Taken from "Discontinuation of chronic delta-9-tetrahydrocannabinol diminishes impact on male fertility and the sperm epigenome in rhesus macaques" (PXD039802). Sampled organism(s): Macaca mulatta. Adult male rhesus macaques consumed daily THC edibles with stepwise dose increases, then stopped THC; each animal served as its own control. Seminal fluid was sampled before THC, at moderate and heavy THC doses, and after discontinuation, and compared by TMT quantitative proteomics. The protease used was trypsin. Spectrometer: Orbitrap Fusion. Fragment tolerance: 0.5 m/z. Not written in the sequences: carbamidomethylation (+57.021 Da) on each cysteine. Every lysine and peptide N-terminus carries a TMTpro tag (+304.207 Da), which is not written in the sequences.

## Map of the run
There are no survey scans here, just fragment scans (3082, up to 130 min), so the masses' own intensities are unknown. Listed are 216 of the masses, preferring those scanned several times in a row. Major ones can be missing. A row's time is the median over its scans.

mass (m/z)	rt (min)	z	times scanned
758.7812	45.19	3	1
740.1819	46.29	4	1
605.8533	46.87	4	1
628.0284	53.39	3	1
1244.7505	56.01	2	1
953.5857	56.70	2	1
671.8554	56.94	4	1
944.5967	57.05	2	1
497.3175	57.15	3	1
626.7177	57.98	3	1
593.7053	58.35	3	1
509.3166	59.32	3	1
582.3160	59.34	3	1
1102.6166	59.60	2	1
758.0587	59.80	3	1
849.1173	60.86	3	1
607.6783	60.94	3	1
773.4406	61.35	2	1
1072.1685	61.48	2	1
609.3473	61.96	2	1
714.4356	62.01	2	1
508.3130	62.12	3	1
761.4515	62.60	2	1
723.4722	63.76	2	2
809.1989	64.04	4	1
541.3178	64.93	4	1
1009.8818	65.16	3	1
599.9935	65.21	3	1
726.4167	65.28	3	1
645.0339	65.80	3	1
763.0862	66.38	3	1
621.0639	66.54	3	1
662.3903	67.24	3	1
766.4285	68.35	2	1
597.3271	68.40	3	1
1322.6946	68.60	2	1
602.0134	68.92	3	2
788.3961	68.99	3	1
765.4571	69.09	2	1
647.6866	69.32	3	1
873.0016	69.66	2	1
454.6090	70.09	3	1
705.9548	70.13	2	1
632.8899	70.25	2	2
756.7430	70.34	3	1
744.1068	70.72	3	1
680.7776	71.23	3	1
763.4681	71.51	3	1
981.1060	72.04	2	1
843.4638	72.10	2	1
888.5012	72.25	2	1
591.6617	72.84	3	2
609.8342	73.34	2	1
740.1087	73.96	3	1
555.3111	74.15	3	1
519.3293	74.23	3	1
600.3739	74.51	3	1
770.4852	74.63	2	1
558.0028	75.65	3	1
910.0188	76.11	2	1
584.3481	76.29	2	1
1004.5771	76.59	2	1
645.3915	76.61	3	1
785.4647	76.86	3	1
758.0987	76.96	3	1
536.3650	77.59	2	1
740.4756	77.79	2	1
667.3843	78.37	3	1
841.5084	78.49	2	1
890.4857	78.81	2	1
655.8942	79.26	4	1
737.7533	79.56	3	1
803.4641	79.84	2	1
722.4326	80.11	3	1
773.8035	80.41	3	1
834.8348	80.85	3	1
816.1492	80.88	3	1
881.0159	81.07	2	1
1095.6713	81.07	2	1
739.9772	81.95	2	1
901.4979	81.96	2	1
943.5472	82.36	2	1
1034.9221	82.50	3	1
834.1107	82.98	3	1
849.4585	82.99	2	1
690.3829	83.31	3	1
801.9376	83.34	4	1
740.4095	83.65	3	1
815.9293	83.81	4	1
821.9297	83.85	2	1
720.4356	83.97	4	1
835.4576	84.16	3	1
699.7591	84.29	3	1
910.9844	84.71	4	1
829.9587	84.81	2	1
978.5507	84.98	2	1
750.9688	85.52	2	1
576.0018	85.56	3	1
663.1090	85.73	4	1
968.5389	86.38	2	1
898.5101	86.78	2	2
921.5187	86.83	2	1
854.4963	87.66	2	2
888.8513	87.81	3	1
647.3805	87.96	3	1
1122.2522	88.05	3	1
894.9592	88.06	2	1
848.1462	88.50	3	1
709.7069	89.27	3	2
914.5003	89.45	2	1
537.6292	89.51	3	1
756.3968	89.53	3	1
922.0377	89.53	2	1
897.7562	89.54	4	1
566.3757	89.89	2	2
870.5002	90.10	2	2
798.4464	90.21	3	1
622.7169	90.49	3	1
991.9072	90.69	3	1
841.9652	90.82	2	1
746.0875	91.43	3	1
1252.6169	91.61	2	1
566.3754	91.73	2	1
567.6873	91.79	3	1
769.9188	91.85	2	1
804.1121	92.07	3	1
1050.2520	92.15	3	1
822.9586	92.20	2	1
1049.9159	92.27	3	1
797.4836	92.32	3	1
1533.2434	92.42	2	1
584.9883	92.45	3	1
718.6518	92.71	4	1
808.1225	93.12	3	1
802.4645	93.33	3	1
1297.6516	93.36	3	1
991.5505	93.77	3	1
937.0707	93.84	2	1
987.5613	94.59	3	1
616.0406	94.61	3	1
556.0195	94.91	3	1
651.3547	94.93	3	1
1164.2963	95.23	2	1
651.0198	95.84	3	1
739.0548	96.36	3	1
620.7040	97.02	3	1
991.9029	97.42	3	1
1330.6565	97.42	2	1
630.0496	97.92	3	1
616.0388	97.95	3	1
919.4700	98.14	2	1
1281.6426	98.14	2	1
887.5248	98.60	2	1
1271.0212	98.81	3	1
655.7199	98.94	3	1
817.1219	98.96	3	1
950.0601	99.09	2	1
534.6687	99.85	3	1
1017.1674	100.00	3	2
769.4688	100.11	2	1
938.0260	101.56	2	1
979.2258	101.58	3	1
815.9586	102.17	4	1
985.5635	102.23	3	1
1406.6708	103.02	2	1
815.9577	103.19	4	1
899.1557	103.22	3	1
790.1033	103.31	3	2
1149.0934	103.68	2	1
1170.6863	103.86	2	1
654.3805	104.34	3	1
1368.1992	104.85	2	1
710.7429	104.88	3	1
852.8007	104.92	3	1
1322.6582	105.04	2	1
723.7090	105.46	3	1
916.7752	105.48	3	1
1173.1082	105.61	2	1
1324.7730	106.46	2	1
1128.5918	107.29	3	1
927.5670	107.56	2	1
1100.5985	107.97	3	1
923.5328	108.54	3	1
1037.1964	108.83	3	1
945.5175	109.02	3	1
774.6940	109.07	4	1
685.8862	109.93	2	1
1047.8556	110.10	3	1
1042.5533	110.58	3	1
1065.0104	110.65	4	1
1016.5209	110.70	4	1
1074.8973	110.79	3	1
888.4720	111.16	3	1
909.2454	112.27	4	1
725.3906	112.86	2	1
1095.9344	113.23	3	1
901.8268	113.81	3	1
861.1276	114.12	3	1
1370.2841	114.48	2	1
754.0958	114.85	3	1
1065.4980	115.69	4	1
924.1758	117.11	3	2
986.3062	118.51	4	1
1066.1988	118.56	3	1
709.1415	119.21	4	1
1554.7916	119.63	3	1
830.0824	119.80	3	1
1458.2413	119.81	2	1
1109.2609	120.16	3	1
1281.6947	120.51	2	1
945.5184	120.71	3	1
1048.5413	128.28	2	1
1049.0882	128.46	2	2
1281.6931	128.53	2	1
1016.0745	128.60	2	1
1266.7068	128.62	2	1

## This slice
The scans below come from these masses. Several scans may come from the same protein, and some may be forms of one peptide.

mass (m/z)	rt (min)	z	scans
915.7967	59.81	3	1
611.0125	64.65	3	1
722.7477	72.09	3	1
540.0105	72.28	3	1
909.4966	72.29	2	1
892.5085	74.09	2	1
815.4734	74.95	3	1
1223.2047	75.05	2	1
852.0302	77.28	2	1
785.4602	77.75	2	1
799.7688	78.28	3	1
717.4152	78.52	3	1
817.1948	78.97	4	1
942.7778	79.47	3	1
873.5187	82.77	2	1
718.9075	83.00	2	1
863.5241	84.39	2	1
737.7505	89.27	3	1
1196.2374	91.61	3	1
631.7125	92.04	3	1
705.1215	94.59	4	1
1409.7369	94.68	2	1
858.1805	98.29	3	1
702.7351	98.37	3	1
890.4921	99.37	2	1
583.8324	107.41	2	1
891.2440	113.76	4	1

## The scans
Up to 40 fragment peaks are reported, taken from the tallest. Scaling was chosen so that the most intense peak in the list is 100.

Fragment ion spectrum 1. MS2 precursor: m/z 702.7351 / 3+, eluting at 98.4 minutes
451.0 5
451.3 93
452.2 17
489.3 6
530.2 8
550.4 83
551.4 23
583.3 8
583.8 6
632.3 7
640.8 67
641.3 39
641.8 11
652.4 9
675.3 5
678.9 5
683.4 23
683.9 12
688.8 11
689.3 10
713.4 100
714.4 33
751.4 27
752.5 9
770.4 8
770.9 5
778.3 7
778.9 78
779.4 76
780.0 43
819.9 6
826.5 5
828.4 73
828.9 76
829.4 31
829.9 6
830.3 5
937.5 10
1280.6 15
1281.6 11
Annotation: y3 = 713.4; y1 = 451.3; y2 = 550.4; b10^2 = 778.9; b11^2 = 828.9; b8^2 = 640.8; y3 13C = 714.4; b4 = 751.4; y2 13C = 551.4; y1 13C = 452.2; b8 = 1280.6; b8 13C = 1281.6; b9-H2O^2 or b9-NH3^2 = 688.8; b5 = 937.5; b3 = 652.4; b4 13C = 752.5; b10-H2O^2 or b10-NH3^2 = 770.4; b7^2 = 583.3; b2 = 489.3; y4 = 826.5; y8^2 = 678.9
Plausible peptides:
#1 LAYVWNNDIYVK [0.99]
From: Dipeptidyl peptidase 4 (DPP4, F6VRB0)

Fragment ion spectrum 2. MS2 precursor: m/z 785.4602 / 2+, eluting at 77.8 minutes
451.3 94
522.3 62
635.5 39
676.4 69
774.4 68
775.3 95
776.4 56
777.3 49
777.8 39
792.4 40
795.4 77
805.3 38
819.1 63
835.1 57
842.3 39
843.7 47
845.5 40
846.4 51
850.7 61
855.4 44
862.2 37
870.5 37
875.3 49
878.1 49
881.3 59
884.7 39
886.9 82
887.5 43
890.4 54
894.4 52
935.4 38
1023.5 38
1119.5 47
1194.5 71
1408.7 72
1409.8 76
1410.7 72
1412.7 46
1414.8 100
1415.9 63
Annotation: b4 = 775.3; y1 = 451.3; y4 = 795.4; y7 = 1194.5; b3 = 676.4; y2 = 522.3; y5 = 894.4; b7 = 1119.5; y3 = 635.5; b5 = 935.4
Plausible peptides:
#1 ANWVCLAK [0.99]
From: Lysozyme C (LYZ, P30201)

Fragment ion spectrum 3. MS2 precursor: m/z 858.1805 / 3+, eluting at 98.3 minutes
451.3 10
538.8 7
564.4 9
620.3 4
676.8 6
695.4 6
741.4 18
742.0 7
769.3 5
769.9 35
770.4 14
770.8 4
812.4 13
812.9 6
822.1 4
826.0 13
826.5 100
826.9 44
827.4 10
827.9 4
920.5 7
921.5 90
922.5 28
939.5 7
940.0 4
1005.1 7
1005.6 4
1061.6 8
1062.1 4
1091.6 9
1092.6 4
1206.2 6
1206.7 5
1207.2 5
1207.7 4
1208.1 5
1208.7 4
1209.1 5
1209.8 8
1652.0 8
Annotation: b9^2 = 826.5; y5 = 921.5; b8^2 = 769.9; y5 13C = 922.5; b7^2 = 741.4; y1 = 451.3; y7 = 1091.6; y2 = 564.4; b9 = 1652.0; b13^2 = 1061.6; b11^2 = 939.5; b12^2 = 1005.1; b4^2 = 538.8; y3 = 695.4; b6^2 = 676.8; b5^2 = 620.3; y7 13C = 1092.6
Plausible peptides:
#1 LKPEYLEGLPEMLK [0.99]
From: Glutathione S-transferase (GSTM5, F6WWX7)

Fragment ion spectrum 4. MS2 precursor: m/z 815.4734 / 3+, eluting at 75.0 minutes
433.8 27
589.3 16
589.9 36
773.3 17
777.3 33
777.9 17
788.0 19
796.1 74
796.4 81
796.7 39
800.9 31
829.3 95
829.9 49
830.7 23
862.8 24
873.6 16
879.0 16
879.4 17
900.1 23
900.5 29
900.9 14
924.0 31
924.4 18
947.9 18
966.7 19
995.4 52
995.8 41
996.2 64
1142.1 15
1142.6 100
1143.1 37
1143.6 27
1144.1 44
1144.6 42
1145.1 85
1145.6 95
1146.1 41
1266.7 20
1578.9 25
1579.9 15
Annotation: b5^2 = 589.9; b2^2 = 433.8; y15 = 1578.9; y12 = 1266.7; b11^2 = 879.4; y5 = 589.3; y15 13C = 1579.9
Plausible peptides:
#1 KEPSQGTTTFAVTSILR [0.90]
From: Ig-like domain-containing protein (H9H2V9)

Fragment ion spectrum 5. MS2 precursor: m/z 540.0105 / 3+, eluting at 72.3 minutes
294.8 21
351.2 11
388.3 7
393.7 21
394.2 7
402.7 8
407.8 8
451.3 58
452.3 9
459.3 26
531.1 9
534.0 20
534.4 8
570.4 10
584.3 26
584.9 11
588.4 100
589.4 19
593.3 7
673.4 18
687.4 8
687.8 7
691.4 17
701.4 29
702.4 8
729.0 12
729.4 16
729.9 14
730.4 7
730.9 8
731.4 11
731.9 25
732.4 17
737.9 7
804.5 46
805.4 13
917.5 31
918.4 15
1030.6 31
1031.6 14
Annotation: y2 = 588.4; y1 = 451.3; b5 = 804.5; b7 = 1030.6; b6 = 917.5; y3 = 701.4; b6^2 = 459.3; y2^2 = 294.8; b5-H2O^2 = 393.7; parent-H2O^3 = 534.0; y2 13C = 589.4; b4-H2O = 673.4; b4 = 691.4; b6 13C = 918.4; b7 13C = 1031.6; b5 13C = 805.4; y3^2 = 351.2; y2-H2O = 570.4; y1 13C = 452.3; b5^2 = 402.7; y3 13C = 702.4; y4^2 = 407.8; y8^2 = 593.3
Plausible peptides:
#1 EVASIILHK [0.99]
From: Serine protease 55 (EGK_18697, A0A8J8Y545)

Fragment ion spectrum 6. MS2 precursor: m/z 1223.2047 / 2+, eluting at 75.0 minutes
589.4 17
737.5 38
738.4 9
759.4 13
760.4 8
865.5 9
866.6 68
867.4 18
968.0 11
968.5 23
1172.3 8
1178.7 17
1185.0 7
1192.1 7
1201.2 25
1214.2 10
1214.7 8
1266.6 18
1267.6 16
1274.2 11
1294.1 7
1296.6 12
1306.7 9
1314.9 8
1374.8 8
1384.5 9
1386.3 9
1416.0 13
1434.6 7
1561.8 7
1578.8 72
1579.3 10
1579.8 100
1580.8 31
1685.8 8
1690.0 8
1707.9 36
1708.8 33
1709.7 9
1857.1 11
Annotation: y15 = 1578.8; b2 = 866.6; b1 = 737.5; y16 = 1707.9; y16 13C = 1708.8; y12 = 1266.6; b2 13C = 867.4; b5 = 1178.7; y5 = 589.4; y12 13C = 1267.6; y7 = 759.4; b1 13C = 738.4; y16-H2O = 1690.0; y7 13C = 760.4; parent-NH3^2 = 1214.7; b10 = 1685.8; y15-NH3 = 1561.8
Plausible peptides:
#1 KEPSQGTTTFAVTSILR as its M+1 isotope [0.80]
From: Ig-like domain-containing protein (H9H2V9), if the peptide is right

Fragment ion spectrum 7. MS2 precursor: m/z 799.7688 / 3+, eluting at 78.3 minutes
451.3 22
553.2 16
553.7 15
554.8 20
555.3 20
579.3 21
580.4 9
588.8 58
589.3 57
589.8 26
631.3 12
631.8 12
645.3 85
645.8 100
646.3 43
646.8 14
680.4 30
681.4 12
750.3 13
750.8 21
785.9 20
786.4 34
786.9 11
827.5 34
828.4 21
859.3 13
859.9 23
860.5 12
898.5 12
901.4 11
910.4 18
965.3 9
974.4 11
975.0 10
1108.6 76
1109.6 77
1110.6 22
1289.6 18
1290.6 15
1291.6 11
Annotation: b9^2 = 645.8; y7 = 1108.6; b8^2 = 588.8; b12^2 = 786.4; y4 = 827.5; y3 = 680.4; b13^2 = 859.9; y1 = 451.3; b11^2 = 750.8; y4 13C = 828.4; y2 = 579.3; y7^2 = 554.8; b9 = 1289.6; b14^2 = 910.4; b7^2 = 553.2; b9 13C = 1290.6; y5 = 898.5; y3 13C = 681.4; b15^2 = 974.4; y2 13C = 580.4
Plausible peptides:
#1 SCMVGHEALPLAFTQK [0.99]
From: Ig-like domain-containing protein (H9H2V9)

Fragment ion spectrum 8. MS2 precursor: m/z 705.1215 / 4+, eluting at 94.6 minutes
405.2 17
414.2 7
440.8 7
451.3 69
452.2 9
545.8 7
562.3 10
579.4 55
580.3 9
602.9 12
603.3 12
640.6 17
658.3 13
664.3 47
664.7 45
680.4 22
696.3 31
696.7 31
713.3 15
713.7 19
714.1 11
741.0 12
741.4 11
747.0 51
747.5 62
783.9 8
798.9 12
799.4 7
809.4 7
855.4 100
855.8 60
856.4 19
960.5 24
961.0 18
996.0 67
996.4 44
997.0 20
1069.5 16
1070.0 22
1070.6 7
Against scan 7, this peptide measures about 420.17 Da heavier. Shared peaks include that scan's y1, y2 and y3. Moved by the same mass, divided by the ion's charge: scan 7's b8^2 to 798.9 (b12^2 here), b9^2 to 855.4 (b13^2 here), b11^2 to 960.5 (b15^2 here), b13^2 to 1070.0 (b17^2 here).
Annotation: b13^2 = 855.4; y1 = 451.3; b16^2 = 996.0; y17^3 = 747.5; y2 = 579.4; b15^2 = 960.5; b17^2 = 1070.0; y3 = 680.4; b12^2 = 798.9; y2-NH3 = 562.3; y2 13C = 580.3; y1 13C = 452.2; y4^2 = 414.2; y4-H2O = 809.4
Plausible peptides:
#1 GDTFSCMVGHEALPLAFTQK [0.90]
From: Ig-like domain-containing protein (H9H2V9)

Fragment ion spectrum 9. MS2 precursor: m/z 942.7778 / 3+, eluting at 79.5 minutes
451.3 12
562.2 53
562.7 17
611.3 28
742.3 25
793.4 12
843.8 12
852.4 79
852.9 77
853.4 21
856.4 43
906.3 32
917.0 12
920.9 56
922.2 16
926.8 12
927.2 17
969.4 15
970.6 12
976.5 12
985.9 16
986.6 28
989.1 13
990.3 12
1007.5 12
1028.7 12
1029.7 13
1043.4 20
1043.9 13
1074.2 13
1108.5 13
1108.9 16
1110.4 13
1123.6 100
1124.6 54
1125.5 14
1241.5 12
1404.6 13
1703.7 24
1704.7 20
Annotation: y7 = 1123.6; b12^2 = 852.4; y7 13C = 1124.6; y7^2 = 562.2; y4 = 856.4; b5 = 906.3; y2 = 611.3; y3 = 742.3; b12 = 1703.7; b16^2 = 1043.4; b12 13C = 1704.7; b17^2 = 1108.9; b15^2 = 985.9; y5 = 969.4; b7 = 1110.4; b9 = 1404.6; y11^2 = 793.4; b12-NH3^2 or b12-H2O^2 = 843.8; b8 = 1241.5; y1 = 451.3; y5 13C = 970.6
Plausible peptides:
#1 MHSMN(deam)GFMYGNQPGLNMCK [0.95]
From: Ceruloplasmin (CP, F7GFB4)

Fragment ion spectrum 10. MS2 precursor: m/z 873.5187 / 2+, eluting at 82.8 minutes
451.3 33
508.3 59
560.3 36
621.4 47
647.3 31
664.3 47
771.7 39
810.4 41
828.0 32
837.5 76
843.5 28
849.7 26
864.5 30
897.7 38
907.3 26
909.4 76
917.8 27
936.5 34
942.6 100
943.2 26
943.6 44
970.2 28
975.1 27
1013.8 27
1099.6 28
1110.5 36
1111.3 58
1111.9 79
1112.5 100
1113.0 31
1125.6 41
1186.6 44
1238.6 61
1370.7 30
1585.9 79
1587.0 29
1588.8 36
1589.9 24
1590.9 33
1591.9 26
Annotation: b6 = 909.4; y5 = 837.5; b9 = 1238.6; y2 = 508.3; y3 = 621.4; y8 = 1186.6; b8 = 1125.6; b5 = 810.4; b3 = 560.3; y6 = 936.5; y1 = 451.3; b4 = 647.3; parent-H2O^2 = 864.5; y10 = 1370.7; y7 = 1099.6
Plausible peptides:
#1 AALSYVSEIGK [0.99]
From: BPI fold containing family B member 2 (BPIFB2, A0A5F7Z812)

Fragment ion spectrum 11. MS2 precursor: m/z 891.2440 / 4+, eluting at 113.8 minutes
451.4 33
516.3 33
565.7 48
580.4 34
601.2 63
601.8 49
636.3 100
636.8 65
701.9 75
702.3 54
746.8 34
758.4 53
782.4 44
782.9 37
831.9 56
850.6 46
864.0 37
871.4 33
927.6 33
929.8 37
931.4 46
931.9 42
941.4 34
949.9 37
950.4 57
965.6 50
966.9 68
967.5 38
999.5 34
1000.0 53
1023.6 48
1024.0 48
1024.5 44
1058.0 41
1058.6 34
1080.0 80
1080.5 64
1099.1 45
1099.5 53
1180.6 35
Annotation: b19^2 = 1080.0; b17^2 = 966.9; b14^2 = 831.9; y13^2 = 1000.0; b18^2 = 1024.0; b16^2 = 931.4; y16^2 = 1099.1; b13^2 = 782.4; y17^2 = 1180.6; y2 = 580.4; y1 = 451.4
Plausible peptides:
#1 SINPDEAVAYGAAVQAAILMGDKSEK as its M+1 isotope [0.90]
From: Heat shock 70 kDa protein 1-like (HSPA1L, F7CZ86)

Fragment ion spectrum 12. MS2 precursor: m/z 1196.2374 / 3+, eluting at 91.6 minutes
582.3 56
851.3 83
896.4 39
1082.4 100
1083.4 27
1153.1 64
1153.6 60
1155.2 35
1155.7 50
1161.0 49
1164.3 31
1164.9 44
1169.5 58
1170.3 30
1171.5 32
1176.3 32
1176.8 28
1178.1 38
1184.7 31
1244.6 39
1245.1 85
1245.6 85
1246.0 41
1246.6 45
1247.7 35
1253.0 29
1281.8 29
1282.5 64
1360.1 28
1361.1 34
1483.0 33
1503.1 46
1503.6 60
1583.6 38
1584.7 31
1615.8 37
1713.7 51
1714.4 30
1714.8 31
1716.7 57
Annotation: y6 = 1082.4; y7 = 1245.6; b5 = 851.3; y16^2 = 1153.1; b9 = 1282.5; y23^2 = 1503.6; b2 = 582.3; y5 = 896.4; y10 = 1583.6; b12 = 1615.8; b22^2 = 1483.0; b18^2 = 1171.5; y10 13C = 1584.7; b19^2 = 1253.0; y20-NH3^2 or y20-H2O^2 = 1360.1; y6 13C = 1083.4
Plausible peptides:
#1 YNPGDQSTDYGIFQINSHYWCNNGK [0.90]
From: Lysozyme C (LYZ, P30201)

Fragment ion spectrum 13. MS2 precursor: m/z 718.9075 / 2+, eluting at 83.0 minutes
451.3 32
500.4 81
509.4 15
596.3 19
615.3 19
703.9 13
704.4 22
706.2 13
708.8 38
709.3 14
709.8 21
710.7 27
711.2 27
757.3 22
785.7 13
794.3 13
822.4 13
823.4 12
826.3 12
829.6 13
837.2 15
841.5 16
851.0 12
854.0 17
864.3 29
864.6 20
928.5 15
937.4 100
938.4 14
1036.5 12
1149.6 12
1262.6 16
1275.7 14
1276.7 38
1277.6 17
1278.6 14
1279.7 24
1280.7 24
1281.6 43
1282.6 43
Annotation: b6 = 937.4; y4 = 500.4; b3 = 596.3; y5 = 615.3; b9 = 1262.6; y7 = 841.5; y8 = 928.5; b2 = 509.4; b6 13C = 938.4; b5 = 822.4; b7 = 1036.5; b8 = 1149.6
Plausible peptides:
#1 GFSPEDVLIR [0.99]
From: Ig-like domain-containing protein (H9H2V9)

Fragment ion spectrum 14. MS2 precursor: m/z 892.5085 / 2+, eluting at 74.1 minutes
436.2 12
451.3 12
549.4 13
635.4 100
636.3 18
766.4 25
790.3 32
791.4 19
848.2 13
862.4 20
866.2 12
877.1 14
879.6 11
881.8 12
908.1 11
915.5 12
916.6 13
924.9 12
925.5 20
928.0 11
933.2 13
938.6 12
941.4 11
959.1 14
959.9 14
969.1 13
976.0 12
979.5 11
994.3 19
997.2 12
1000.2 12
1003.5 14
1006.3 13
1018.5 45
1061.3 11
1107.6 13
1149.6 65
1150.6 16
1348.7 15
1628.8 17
Annotation: y3 = 635.4; b7 = 1149.6; b6 = 1018.5; y4 = 766.4; a5 = 862.4; b4 = 791.4; y3 13C = 636.3; b7 13C = 1150.6; y9 = 1348.7; y7 = 1107.6; b2 = 549.4; b1 = 436.2; y1 = 451.3
Plausible peptides:
#1 MLQNVQMPSK [0.99]
From: Dipeptidyl peptidase 4 (DPP4, F6VRB0)

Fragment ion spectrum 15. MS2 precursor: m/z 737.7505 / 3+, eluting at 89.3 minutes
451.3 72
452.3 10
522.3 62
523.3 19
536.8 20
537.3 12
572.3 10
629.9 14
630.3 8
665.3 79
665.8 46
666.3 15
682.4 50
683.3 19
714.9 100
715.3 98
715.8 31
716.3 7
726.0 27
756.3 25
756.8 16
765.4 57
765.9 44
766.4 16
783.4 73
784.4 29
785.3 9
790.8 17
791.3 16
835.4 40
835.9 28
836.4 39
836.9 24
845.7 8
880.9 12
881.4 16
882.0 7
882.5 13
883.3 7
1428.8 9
Annotation: b11^2 = 714.9; b10^2 = 665.3; y4 = 783.4; y1 = 451.3; y2 = 522.3; b12^2 = 765.4; y3 = 682.4; y4 13C = 784.4; b12-H2O^2 = 756.3; b7^2 = 536.8; y2 13C = 523.3; y3 13C = 683.3; b14^2 = 881.4; b9^2 = 629.9; y1 13C = 452.3; b8^2 = 572.3; b11 = 1428.8; b13^2 or b5 = 845.7
Plausible peptides:
#1 ALLQDNIADAVTCAK [0.90]
From: Lysozyme C (LYZ, P30201)

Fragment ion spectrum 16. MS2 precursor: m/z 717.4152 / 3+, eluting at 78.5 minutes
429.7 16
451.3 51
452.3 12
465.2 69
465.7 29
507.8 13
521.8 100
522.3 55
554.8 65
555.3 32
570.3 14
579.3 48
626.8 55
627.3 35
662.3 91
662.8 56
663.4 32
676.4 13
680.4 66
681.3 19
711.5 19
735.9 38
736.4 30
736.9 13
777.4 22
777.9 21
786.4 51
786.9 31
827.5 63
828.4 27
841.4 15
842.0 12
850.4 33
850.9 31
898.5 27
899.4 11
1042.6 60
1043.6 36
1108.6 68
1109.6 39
Against scan 7, this peptide measures about 247.06 Da lighter. Recurring here: scan 7's y1, y2, y3, y4, y5, y7 and y7^2. Moved by the same mass, divided by the ion's charge: that scan's b7^2 to 429.7 (b5^2 here), b8^2 to 465.2 (b6^2 here), b9 to 1042.6 (b7 here), b9^2 to 521.8 (b7^2 here), b11^2 to 626.8 (b9^2 here).
Annotation: b7^2 = 521.8; b10^2 = 662.3; b6^2 = 465.2; y7 = 1108.6; y3 = 680.4; y7^2 = 554.8; y4 = 827.5; b7 = 1042.6; b9^2 = 626.8; b12^2 = 786.4; y1 = 451.3; y2 = 579.3; y7 13C = 1109.6; b11^2 = 735.9; b7 13C = 1043.6; b13^2 = 850.4; y4 13C = 828.4; y5 = 898.5; b12-H2O^2 = 777.4; y3 13C = 681.3; b5^2 = 429.7; b13-H2O^2 or b5-NH3 = 841.4; b8^2 = 570.3; y1 13C = 452.3; y5 13C = 899.4
Plausible peptides:
#1 MVGHEALPLAFTQK [0.99]
From: Ig-like domain-containing protein (H9H2V9)

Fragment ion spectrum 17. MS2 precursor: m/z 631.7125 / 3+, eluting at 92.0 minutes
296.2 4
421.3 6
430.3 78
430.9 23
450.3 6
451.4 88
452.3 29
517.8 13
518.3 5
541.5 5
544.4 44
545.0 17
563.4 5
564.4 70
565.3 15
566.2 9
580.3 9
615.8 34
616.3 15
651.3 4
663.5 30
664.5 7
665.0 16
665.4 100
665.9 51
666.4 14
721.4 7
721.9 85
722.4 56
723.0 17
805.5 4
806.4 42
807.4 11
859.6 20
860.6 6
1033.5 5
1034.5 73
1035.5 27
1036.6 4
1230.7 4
Annotation: b9^2 = 665.4; y1 = 451.4; b10^2 = 721.9; y5^2 = 430.3; b6 = 1034.5; y2 = 564.4; y7^2 = 544.4; b4 = 806.4; b8^2 = 615.8; y3 = 663.5; b6 13C = 1035.5; y5 = 859.6; y2 13C = 565.3; b6^2 = 517.8; b4 13C = 807.4; b2 = 580.3; y3 13C = 664.5; y5-H2O^2 = 421.3; y5 13C = 860.6; b2-NH3 = 563.4; b8 = 1230.7
Plausible peptides:
#1 QFPEPMPVVLK [0.99]
From: BPI fold containing family B member 2 (BPIFB2, A0A5F7Z812)

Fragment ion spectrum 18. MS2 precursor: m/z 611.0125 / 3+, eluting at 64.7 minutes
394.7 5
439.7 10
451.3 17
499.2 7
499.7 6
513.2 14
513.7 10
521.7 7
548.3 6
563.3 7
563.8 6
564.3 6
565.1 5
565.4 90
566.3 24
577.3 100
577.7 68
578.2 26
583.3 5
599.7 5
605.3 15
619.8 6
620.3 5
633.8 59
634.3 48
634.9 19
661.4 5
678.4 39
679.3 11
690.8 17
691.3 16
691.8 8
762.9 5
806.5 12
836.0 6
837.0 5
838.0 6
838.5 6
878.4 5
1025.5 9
Annotation: b6^2 = 577.3; y2 = 565.4; b7^2 = 633.8; y3 = 678.4; y2 13C = 566.3; y1 = 451.3; b8^2 = 690.8; parent-H2O^3 = 605.3; b5^2 = 513.2; y4 = 806.5; y3 13C = 679.3; b4^2 = 439.7; b5 = 1025.5; y2-NH3 = 548.3; b4 = 878.4; y3-NH3 = 661.4
Plausible peptides:
#1 HICYFQINK [0.99]
From: Dipeptidyl peptidase 4 (DPP4, F6VRB0)

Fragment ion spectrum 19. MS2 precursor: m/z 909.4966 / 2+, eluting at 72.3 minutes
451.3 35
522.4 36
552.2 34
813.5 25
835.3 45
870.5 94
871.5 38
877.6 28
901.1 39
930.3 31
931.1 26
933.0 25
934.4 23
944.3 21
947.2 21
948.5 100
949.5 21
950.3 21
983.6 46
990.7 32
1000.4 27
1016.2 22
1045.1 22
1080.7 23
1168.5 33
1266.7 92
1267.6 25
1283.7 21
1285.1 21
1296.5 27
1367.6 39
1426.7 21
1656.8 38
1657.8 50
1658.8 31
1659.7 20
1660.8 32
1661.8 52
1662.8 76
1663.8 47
Annotation: b5 = 948.5; y5 = 870.5; y8 = 1266.7; y6 = 983.6; b4 = 835.3; b9 = 1367.6; y5 13C = 871.5; y2 = 522.4; y1 = 451.3; b2 = 552.2; b7 = 1168.5; b8 = 1296.5; y4 = 813.5; y8 13C = 1267.6; b5 13C = 949.5; y9 = 1426.7
Plausible peptides:
#1 SCPWLGYQAK [0.99]
From: Lipase I (LIPI, A0A1D5QVU5)

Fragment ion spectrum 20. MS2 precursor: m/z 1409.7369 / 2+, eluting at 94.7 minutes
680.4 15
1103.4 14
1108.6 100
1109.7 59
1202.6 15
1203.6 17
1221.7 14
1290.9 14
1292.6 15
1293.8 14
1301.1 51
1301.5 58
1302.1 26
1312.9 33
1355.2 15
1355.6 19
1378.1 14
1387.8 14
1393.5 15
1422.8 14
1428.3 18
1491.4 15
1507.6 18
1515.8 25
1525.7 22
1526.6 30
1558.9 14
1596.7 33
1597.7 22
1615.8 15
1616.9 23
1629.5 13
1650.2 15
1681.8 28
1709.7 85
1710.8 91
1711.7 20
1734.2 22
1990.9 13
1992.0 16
Annotation: y7 = 1108.6; b13 13C = 1710.8; b13 = 1709.7; y7 13C = 1109.7; b12 = 1596.7; a13 = 1681.8; b11 = 1525.7; b12 13C = 1597.7; b11-H2O = 1507.6; y8-H2O = 1203.6; b16 13C = 1992.0; y12 = 1615.8; y3 = 680.4; b8 = 1202.6; b7 = 1103.4; y11 = 1558.9; y8 = 1221.7; b16 = 1990.9
Plausible peptides:
#1 GDTFSCMVGHEALPLAFTQK as its M+1 isotope [0.90]
From: Ig-like domain-containing protein (H9H2V9)

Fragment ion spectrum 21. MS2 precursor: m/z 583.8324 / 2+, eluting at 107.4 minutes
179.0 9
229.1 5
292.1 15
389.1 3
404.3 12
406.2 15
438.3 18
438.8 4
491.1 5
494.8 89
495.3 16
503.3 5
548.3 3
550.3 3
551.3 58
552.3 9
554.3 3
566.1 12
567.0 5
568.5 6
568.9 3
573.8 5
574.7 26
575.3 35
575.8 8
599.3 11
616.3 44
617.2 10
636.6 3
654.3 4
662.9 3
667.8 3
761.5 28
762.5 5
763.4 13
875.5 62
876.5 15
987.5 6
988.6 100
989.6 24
Annotation: b6 = 988.6; b5 = 875.5; b2 = 551.3; y5 = 616.3; b4 = 761.5; parent-H2O^2 = 574.7; b6 13C = 989.6; y2 = 292.1; y3 = 406.2; b5 13C = 876.5; y6 = 763.4; b1 = 404.3; y5-NH3 = 599.3; y5 13C = 617.2; y1 = 179.0; b2 13C = 552.3; b4 13C = 762.5; y3-NH3 = 389.1
Plausible peptides:
#1 VFPLNLC [0.98]
From: Ig-like domain-containing protein (H9H2V9)

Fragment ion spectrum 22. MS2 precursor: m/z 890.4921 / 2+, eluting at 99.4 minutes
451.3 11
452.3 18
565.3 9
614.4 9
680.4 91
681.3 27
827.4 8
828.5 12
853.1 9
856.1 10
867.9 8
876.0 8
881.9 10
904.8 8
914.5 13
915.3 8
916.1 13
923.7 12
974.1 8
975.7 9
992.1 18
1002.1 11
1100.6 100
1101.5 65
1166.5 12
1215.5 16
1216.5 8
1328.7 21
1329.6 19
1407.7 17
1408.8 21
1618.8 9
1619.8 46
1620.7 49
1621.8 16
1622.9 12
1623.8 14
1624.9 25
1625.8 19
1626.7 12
Annotation: none made
Plausible peptides: not identified

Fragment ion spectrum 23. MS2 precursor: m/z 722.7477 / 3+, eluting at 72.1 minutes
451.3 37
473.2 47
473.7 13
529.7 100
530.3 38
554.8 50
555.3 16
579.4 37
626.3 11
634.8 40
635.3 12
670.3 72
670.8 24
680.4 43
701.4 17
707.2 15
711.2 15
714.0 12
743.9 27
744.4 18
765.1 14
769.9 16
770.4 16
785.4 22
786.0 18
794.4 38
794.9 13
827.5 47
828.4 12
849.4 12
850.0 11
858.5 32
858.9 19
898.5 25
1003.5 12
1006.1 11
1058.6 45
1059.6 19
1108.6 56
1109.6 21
Relative to scan 16, the neutral mass is about 16.00 Da heavier. The peaks in common include scan 16's y1, y2, y3, y4, y5, y7 and y7^2. Shifted by that mass, divided by the ion's charge: scan 16's b6^2 to 473.2, b7 to 1058.6, b7^2 to 529.7, b9^2 to 634.8, b10^2 to 670.3.
Annotation: b7^2 = 529.7; b10^2 = 670.3; y7 = 1108.6; y7^2 = 554.8; b6^2 = 473.2; y4 = 827.5; b7 = 1058.6; y3 = 680.4; b9^2 = 634.8; b12^2 = 794.4; y1 = 451.3; y2 = 579.4; b11^2 = 743.9; y5 = 898.5; b12-H2O^2 = 785.4; y7 13C = 1109.6; b13^2 = 858.9; b7 13C = 1059.6; y4 13C = 828.4
Plausible peptides:
#1 M(ox)VGHEALPLAFTQK [0.95]
From: Ig-like domain-containing protein (H9H2V9)

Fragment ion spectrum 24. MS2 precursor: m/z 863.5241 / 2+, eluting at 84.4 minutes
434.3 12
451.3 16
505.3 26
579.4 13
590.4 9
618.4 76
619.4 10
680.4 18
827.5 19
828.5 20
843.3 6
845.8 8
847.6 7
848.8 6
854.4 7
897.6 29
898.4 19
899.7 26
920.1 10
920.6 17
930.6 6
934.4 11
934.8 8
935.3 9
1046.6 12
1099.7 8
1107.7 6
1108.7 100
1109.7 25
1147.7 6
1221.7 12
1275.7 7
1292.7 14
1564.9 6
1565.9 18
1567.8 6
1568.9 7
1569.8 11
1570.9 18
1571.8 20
Relative to scan 16, the neutral mass is about 424.19 Da lighter. Recurring here: scan 16's y1, y2, y3, y4 and y7. Moved by the same mass: scan 16's b7 to 618.4 (b3 here).
Annotation: y7 = 1108.7; b3 = 618.4; b2 = 505.3; b6 = 899.7; y7 13C = 1109.7; b5 = 828.5; y4 = 827.5; y3 = 680.4; y1 = 451.3; y9 = 1292.7; y2 = 579.4; b7 = 1046.6; y8 = 1221.7; b1 or y1-NH3 = 434.3; b3 13C = 619.4; a3 = 590.4; parent-H2O^2 = 854.4; b8 = 1147.7
Plausible peptides:
#1 EALPLAFTQK [0.99]
From: Ig-like domain-containing protein (H9H2V9)

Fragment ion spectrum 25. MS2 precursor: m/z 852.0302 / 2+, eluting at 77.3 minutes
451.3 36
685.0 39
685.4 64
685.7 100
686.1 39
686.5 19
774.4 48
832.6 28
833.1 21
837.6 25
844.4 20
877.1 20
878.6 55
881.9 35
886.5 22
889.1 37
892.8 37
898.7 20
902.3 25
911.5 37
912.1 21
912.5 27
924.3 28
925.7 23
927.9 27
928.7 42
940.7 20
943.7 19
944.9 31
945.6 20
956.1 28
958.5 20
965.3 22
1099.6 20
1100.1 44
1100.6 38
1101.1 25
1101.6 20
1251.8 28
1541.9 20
Annotation: b4 = 774.4; y5 = 928.7; b5 = 911.5; y1 = 451.3; b8 = 1251.8
Plausible peptides:
#1 DQLIHNLLK as its M+1 isotope [0.20]
#2 FEFIVRRK [0.15]
From: L-lactate dehydrogenase (LDHA, F6R1N2), if the peptide is right

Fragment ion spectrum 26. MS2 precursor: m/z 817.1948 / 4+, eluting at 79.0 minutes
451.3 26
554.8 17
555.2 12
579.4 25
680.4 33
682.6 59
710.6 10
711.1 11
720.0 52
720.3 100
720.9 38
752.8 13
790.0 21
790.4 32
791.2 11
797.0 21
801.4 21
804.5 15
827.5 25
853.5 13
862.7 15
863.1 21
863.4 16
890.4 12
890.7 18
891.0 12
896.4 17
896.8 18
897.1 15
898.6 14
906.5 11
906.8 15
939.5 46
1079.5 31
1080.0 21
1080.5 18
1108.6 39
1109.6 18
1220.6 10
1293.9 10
Relative to scan 23, the neutral mass is about 1099.53 Da heavier. Recurring here: scan 23's y1, y2, y3, y4, y5, y7 and y7^2. Shifted by that mass, divided by the ion's charge: scan 23's b7^2 to 1079.5 (b14^2 here), b11^2 to 1293.9 (b18^2 here).
Annotation: b14^3 = 720.3; b13^3 = 682.6; b20^3 = 939.5; y7 = 1108.6; y3 = 680.4; b16^3 = 790.4; b14^2 = 1079.5; y1 = 451.3; y4 = 827.5; y2 = 579.4; b18^3 = 863.1; y7 13C = 1109.6; y7^2 = 554.8; y5 = 898.6; y17^3 or b15^3 = 752.8; b17^2 = 1220.6; b18^2 = 1293.9
Plausible peptides:
#1 KGDTFSCM(ox)VGHEALPLAFTQK [0.90]
From: Ig-like domain-containing protein (H9H2V9)

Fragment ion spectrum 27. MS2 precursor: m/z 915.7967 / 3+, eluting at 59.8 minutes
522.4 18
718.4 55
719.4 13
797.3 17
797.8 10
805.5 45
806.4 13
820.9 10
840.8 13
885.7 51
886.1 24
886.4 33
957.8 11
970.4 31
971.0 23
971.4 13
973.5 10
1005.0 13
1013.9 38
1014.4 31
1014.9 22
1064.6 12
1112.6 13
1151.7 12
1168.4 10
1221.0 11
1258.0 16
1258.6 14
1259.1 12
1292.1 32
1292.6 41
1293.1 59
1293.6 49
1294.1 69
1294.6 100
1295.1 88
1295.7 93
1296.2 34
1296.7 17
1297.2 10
Annotation: none made
Plausible peptides: no peptide assigned

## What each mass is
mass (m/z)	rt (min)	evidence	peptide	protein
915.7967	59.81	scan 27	unassigned	-
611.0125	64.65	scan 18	HICYFQINK	DPP4
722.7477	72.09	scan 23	M(ox)VGHEALPLAFTQK	Ig-like domain-containing protein (H9H2V9)
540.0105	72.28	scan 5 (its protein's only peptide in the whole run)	EVASIILHK	Serine protease 55 (A0A8J8Y545) (rests on one peptide)
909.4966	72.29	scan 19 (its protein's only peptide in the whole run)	SCPWLGYQAK	LIPI (rests on one peptide)
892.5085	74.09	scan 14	MLQNVQMPSK	DPP4
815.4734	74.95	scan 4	KEPSQGTTTFAVTSILR	Ig-like domain-containing protein (H9H2V9)
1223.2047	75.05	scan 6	KEPSQGTTTFAVTSILR as its M+1 isotope (uncertain)	Ig-like domain-containing protein (H9H2V9), if the peptide is right
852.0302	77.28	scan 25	DQLIHNLLK as its M+1 isotope (only a guess)	LDHA, if the peptide is right
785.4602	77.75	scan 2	ANWVCLAK	LYZ
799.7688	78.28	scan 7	SCMVGHEALPLAFTQK	Ig-like domain-containing protein (H9H2V9)
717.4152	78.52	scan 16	MVGHEALPLAFTQK	Ig-like domain-containing protein (H9H2V9)
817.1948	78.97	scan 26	KGDTFSCM(ox)VGHEALPLAFTQK	Ig-like domain-containing protein (H9H2V9)
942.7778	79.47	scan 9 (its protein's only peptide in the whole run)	MHSMN(deam)GFMYGNQPGLNMCK	Ceruloplasmin (F7GFB4) (rests on one peptide)
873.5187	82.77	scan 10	AALSYVSEIGK	BPIFB2
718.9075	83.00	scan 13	GFSPEDVLIR	Ig-like domain-containing protein (H9H2V9)
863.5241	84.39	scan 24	EALPLAFTQK	Ig-like domain-containing protein (H9H2V9)
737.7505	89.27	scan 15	ALLQDNIADAVTCAK	LYZ
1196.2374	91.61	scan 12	YNPGDQSTDYGIFQINSHYWCNNGK	LYZ
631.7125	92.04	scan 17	QFPEPMPVVLK	BPIFB2
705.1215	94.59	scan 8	GDTFSCMVGHEALPLAFTQK	Ig-like domain-containing protein (H9H2V9)
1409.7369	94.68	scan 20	GDTFSCMVGHEALPLAFTQK as its M+1 isotope	Ig-like domain-containing protein (H9H2V9)
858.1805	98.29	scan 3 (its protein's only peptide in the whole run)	LKPEYLEGLPEMLK	GSTM5 (rests on one peptide)
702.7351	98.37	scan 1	LAYVWNNDIYVK	DPP4
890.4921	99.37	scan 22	unassigned	-
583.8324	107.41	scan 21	VFPLNLC	Ig-like domain-containing protein (H9H2V9)
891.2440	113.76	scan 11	SINPDEAVAYGAAVQAAILMGDKSEK as its M+1 isotope	HSPA1L

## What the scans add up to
- Scans 1, 14 and 18: 3 peptides of Dipeptidyl peptidase 4 (DPP4, F6VRB0). These scans cover residues 164-175, 383-391 and 503-512 of its 766 residues.
- Scans 2, 12 and 15: 3 peptides of Lysozyme C (LYZ, P30201). These scans cover residues 44-51, 63-87 and 101-115 of its 148 residues.
- Scans 4, 7, 8, 13, 16, 20, 21, 23, 24 and 26: 8 peptides of Ig-like domain-containing protein (H9H2V9). These scans cover residues 19-25, 254-263, 283-299 and 307-327 of its 404 residues. Scan 6 may belong here too.
- Scans 10 and 17: 2 peptides of BPI fold containing family B member 2 (BPIFB2, A0A5F7Z812). These scans cover residues 32-42 and 307-317 of its 458 residues.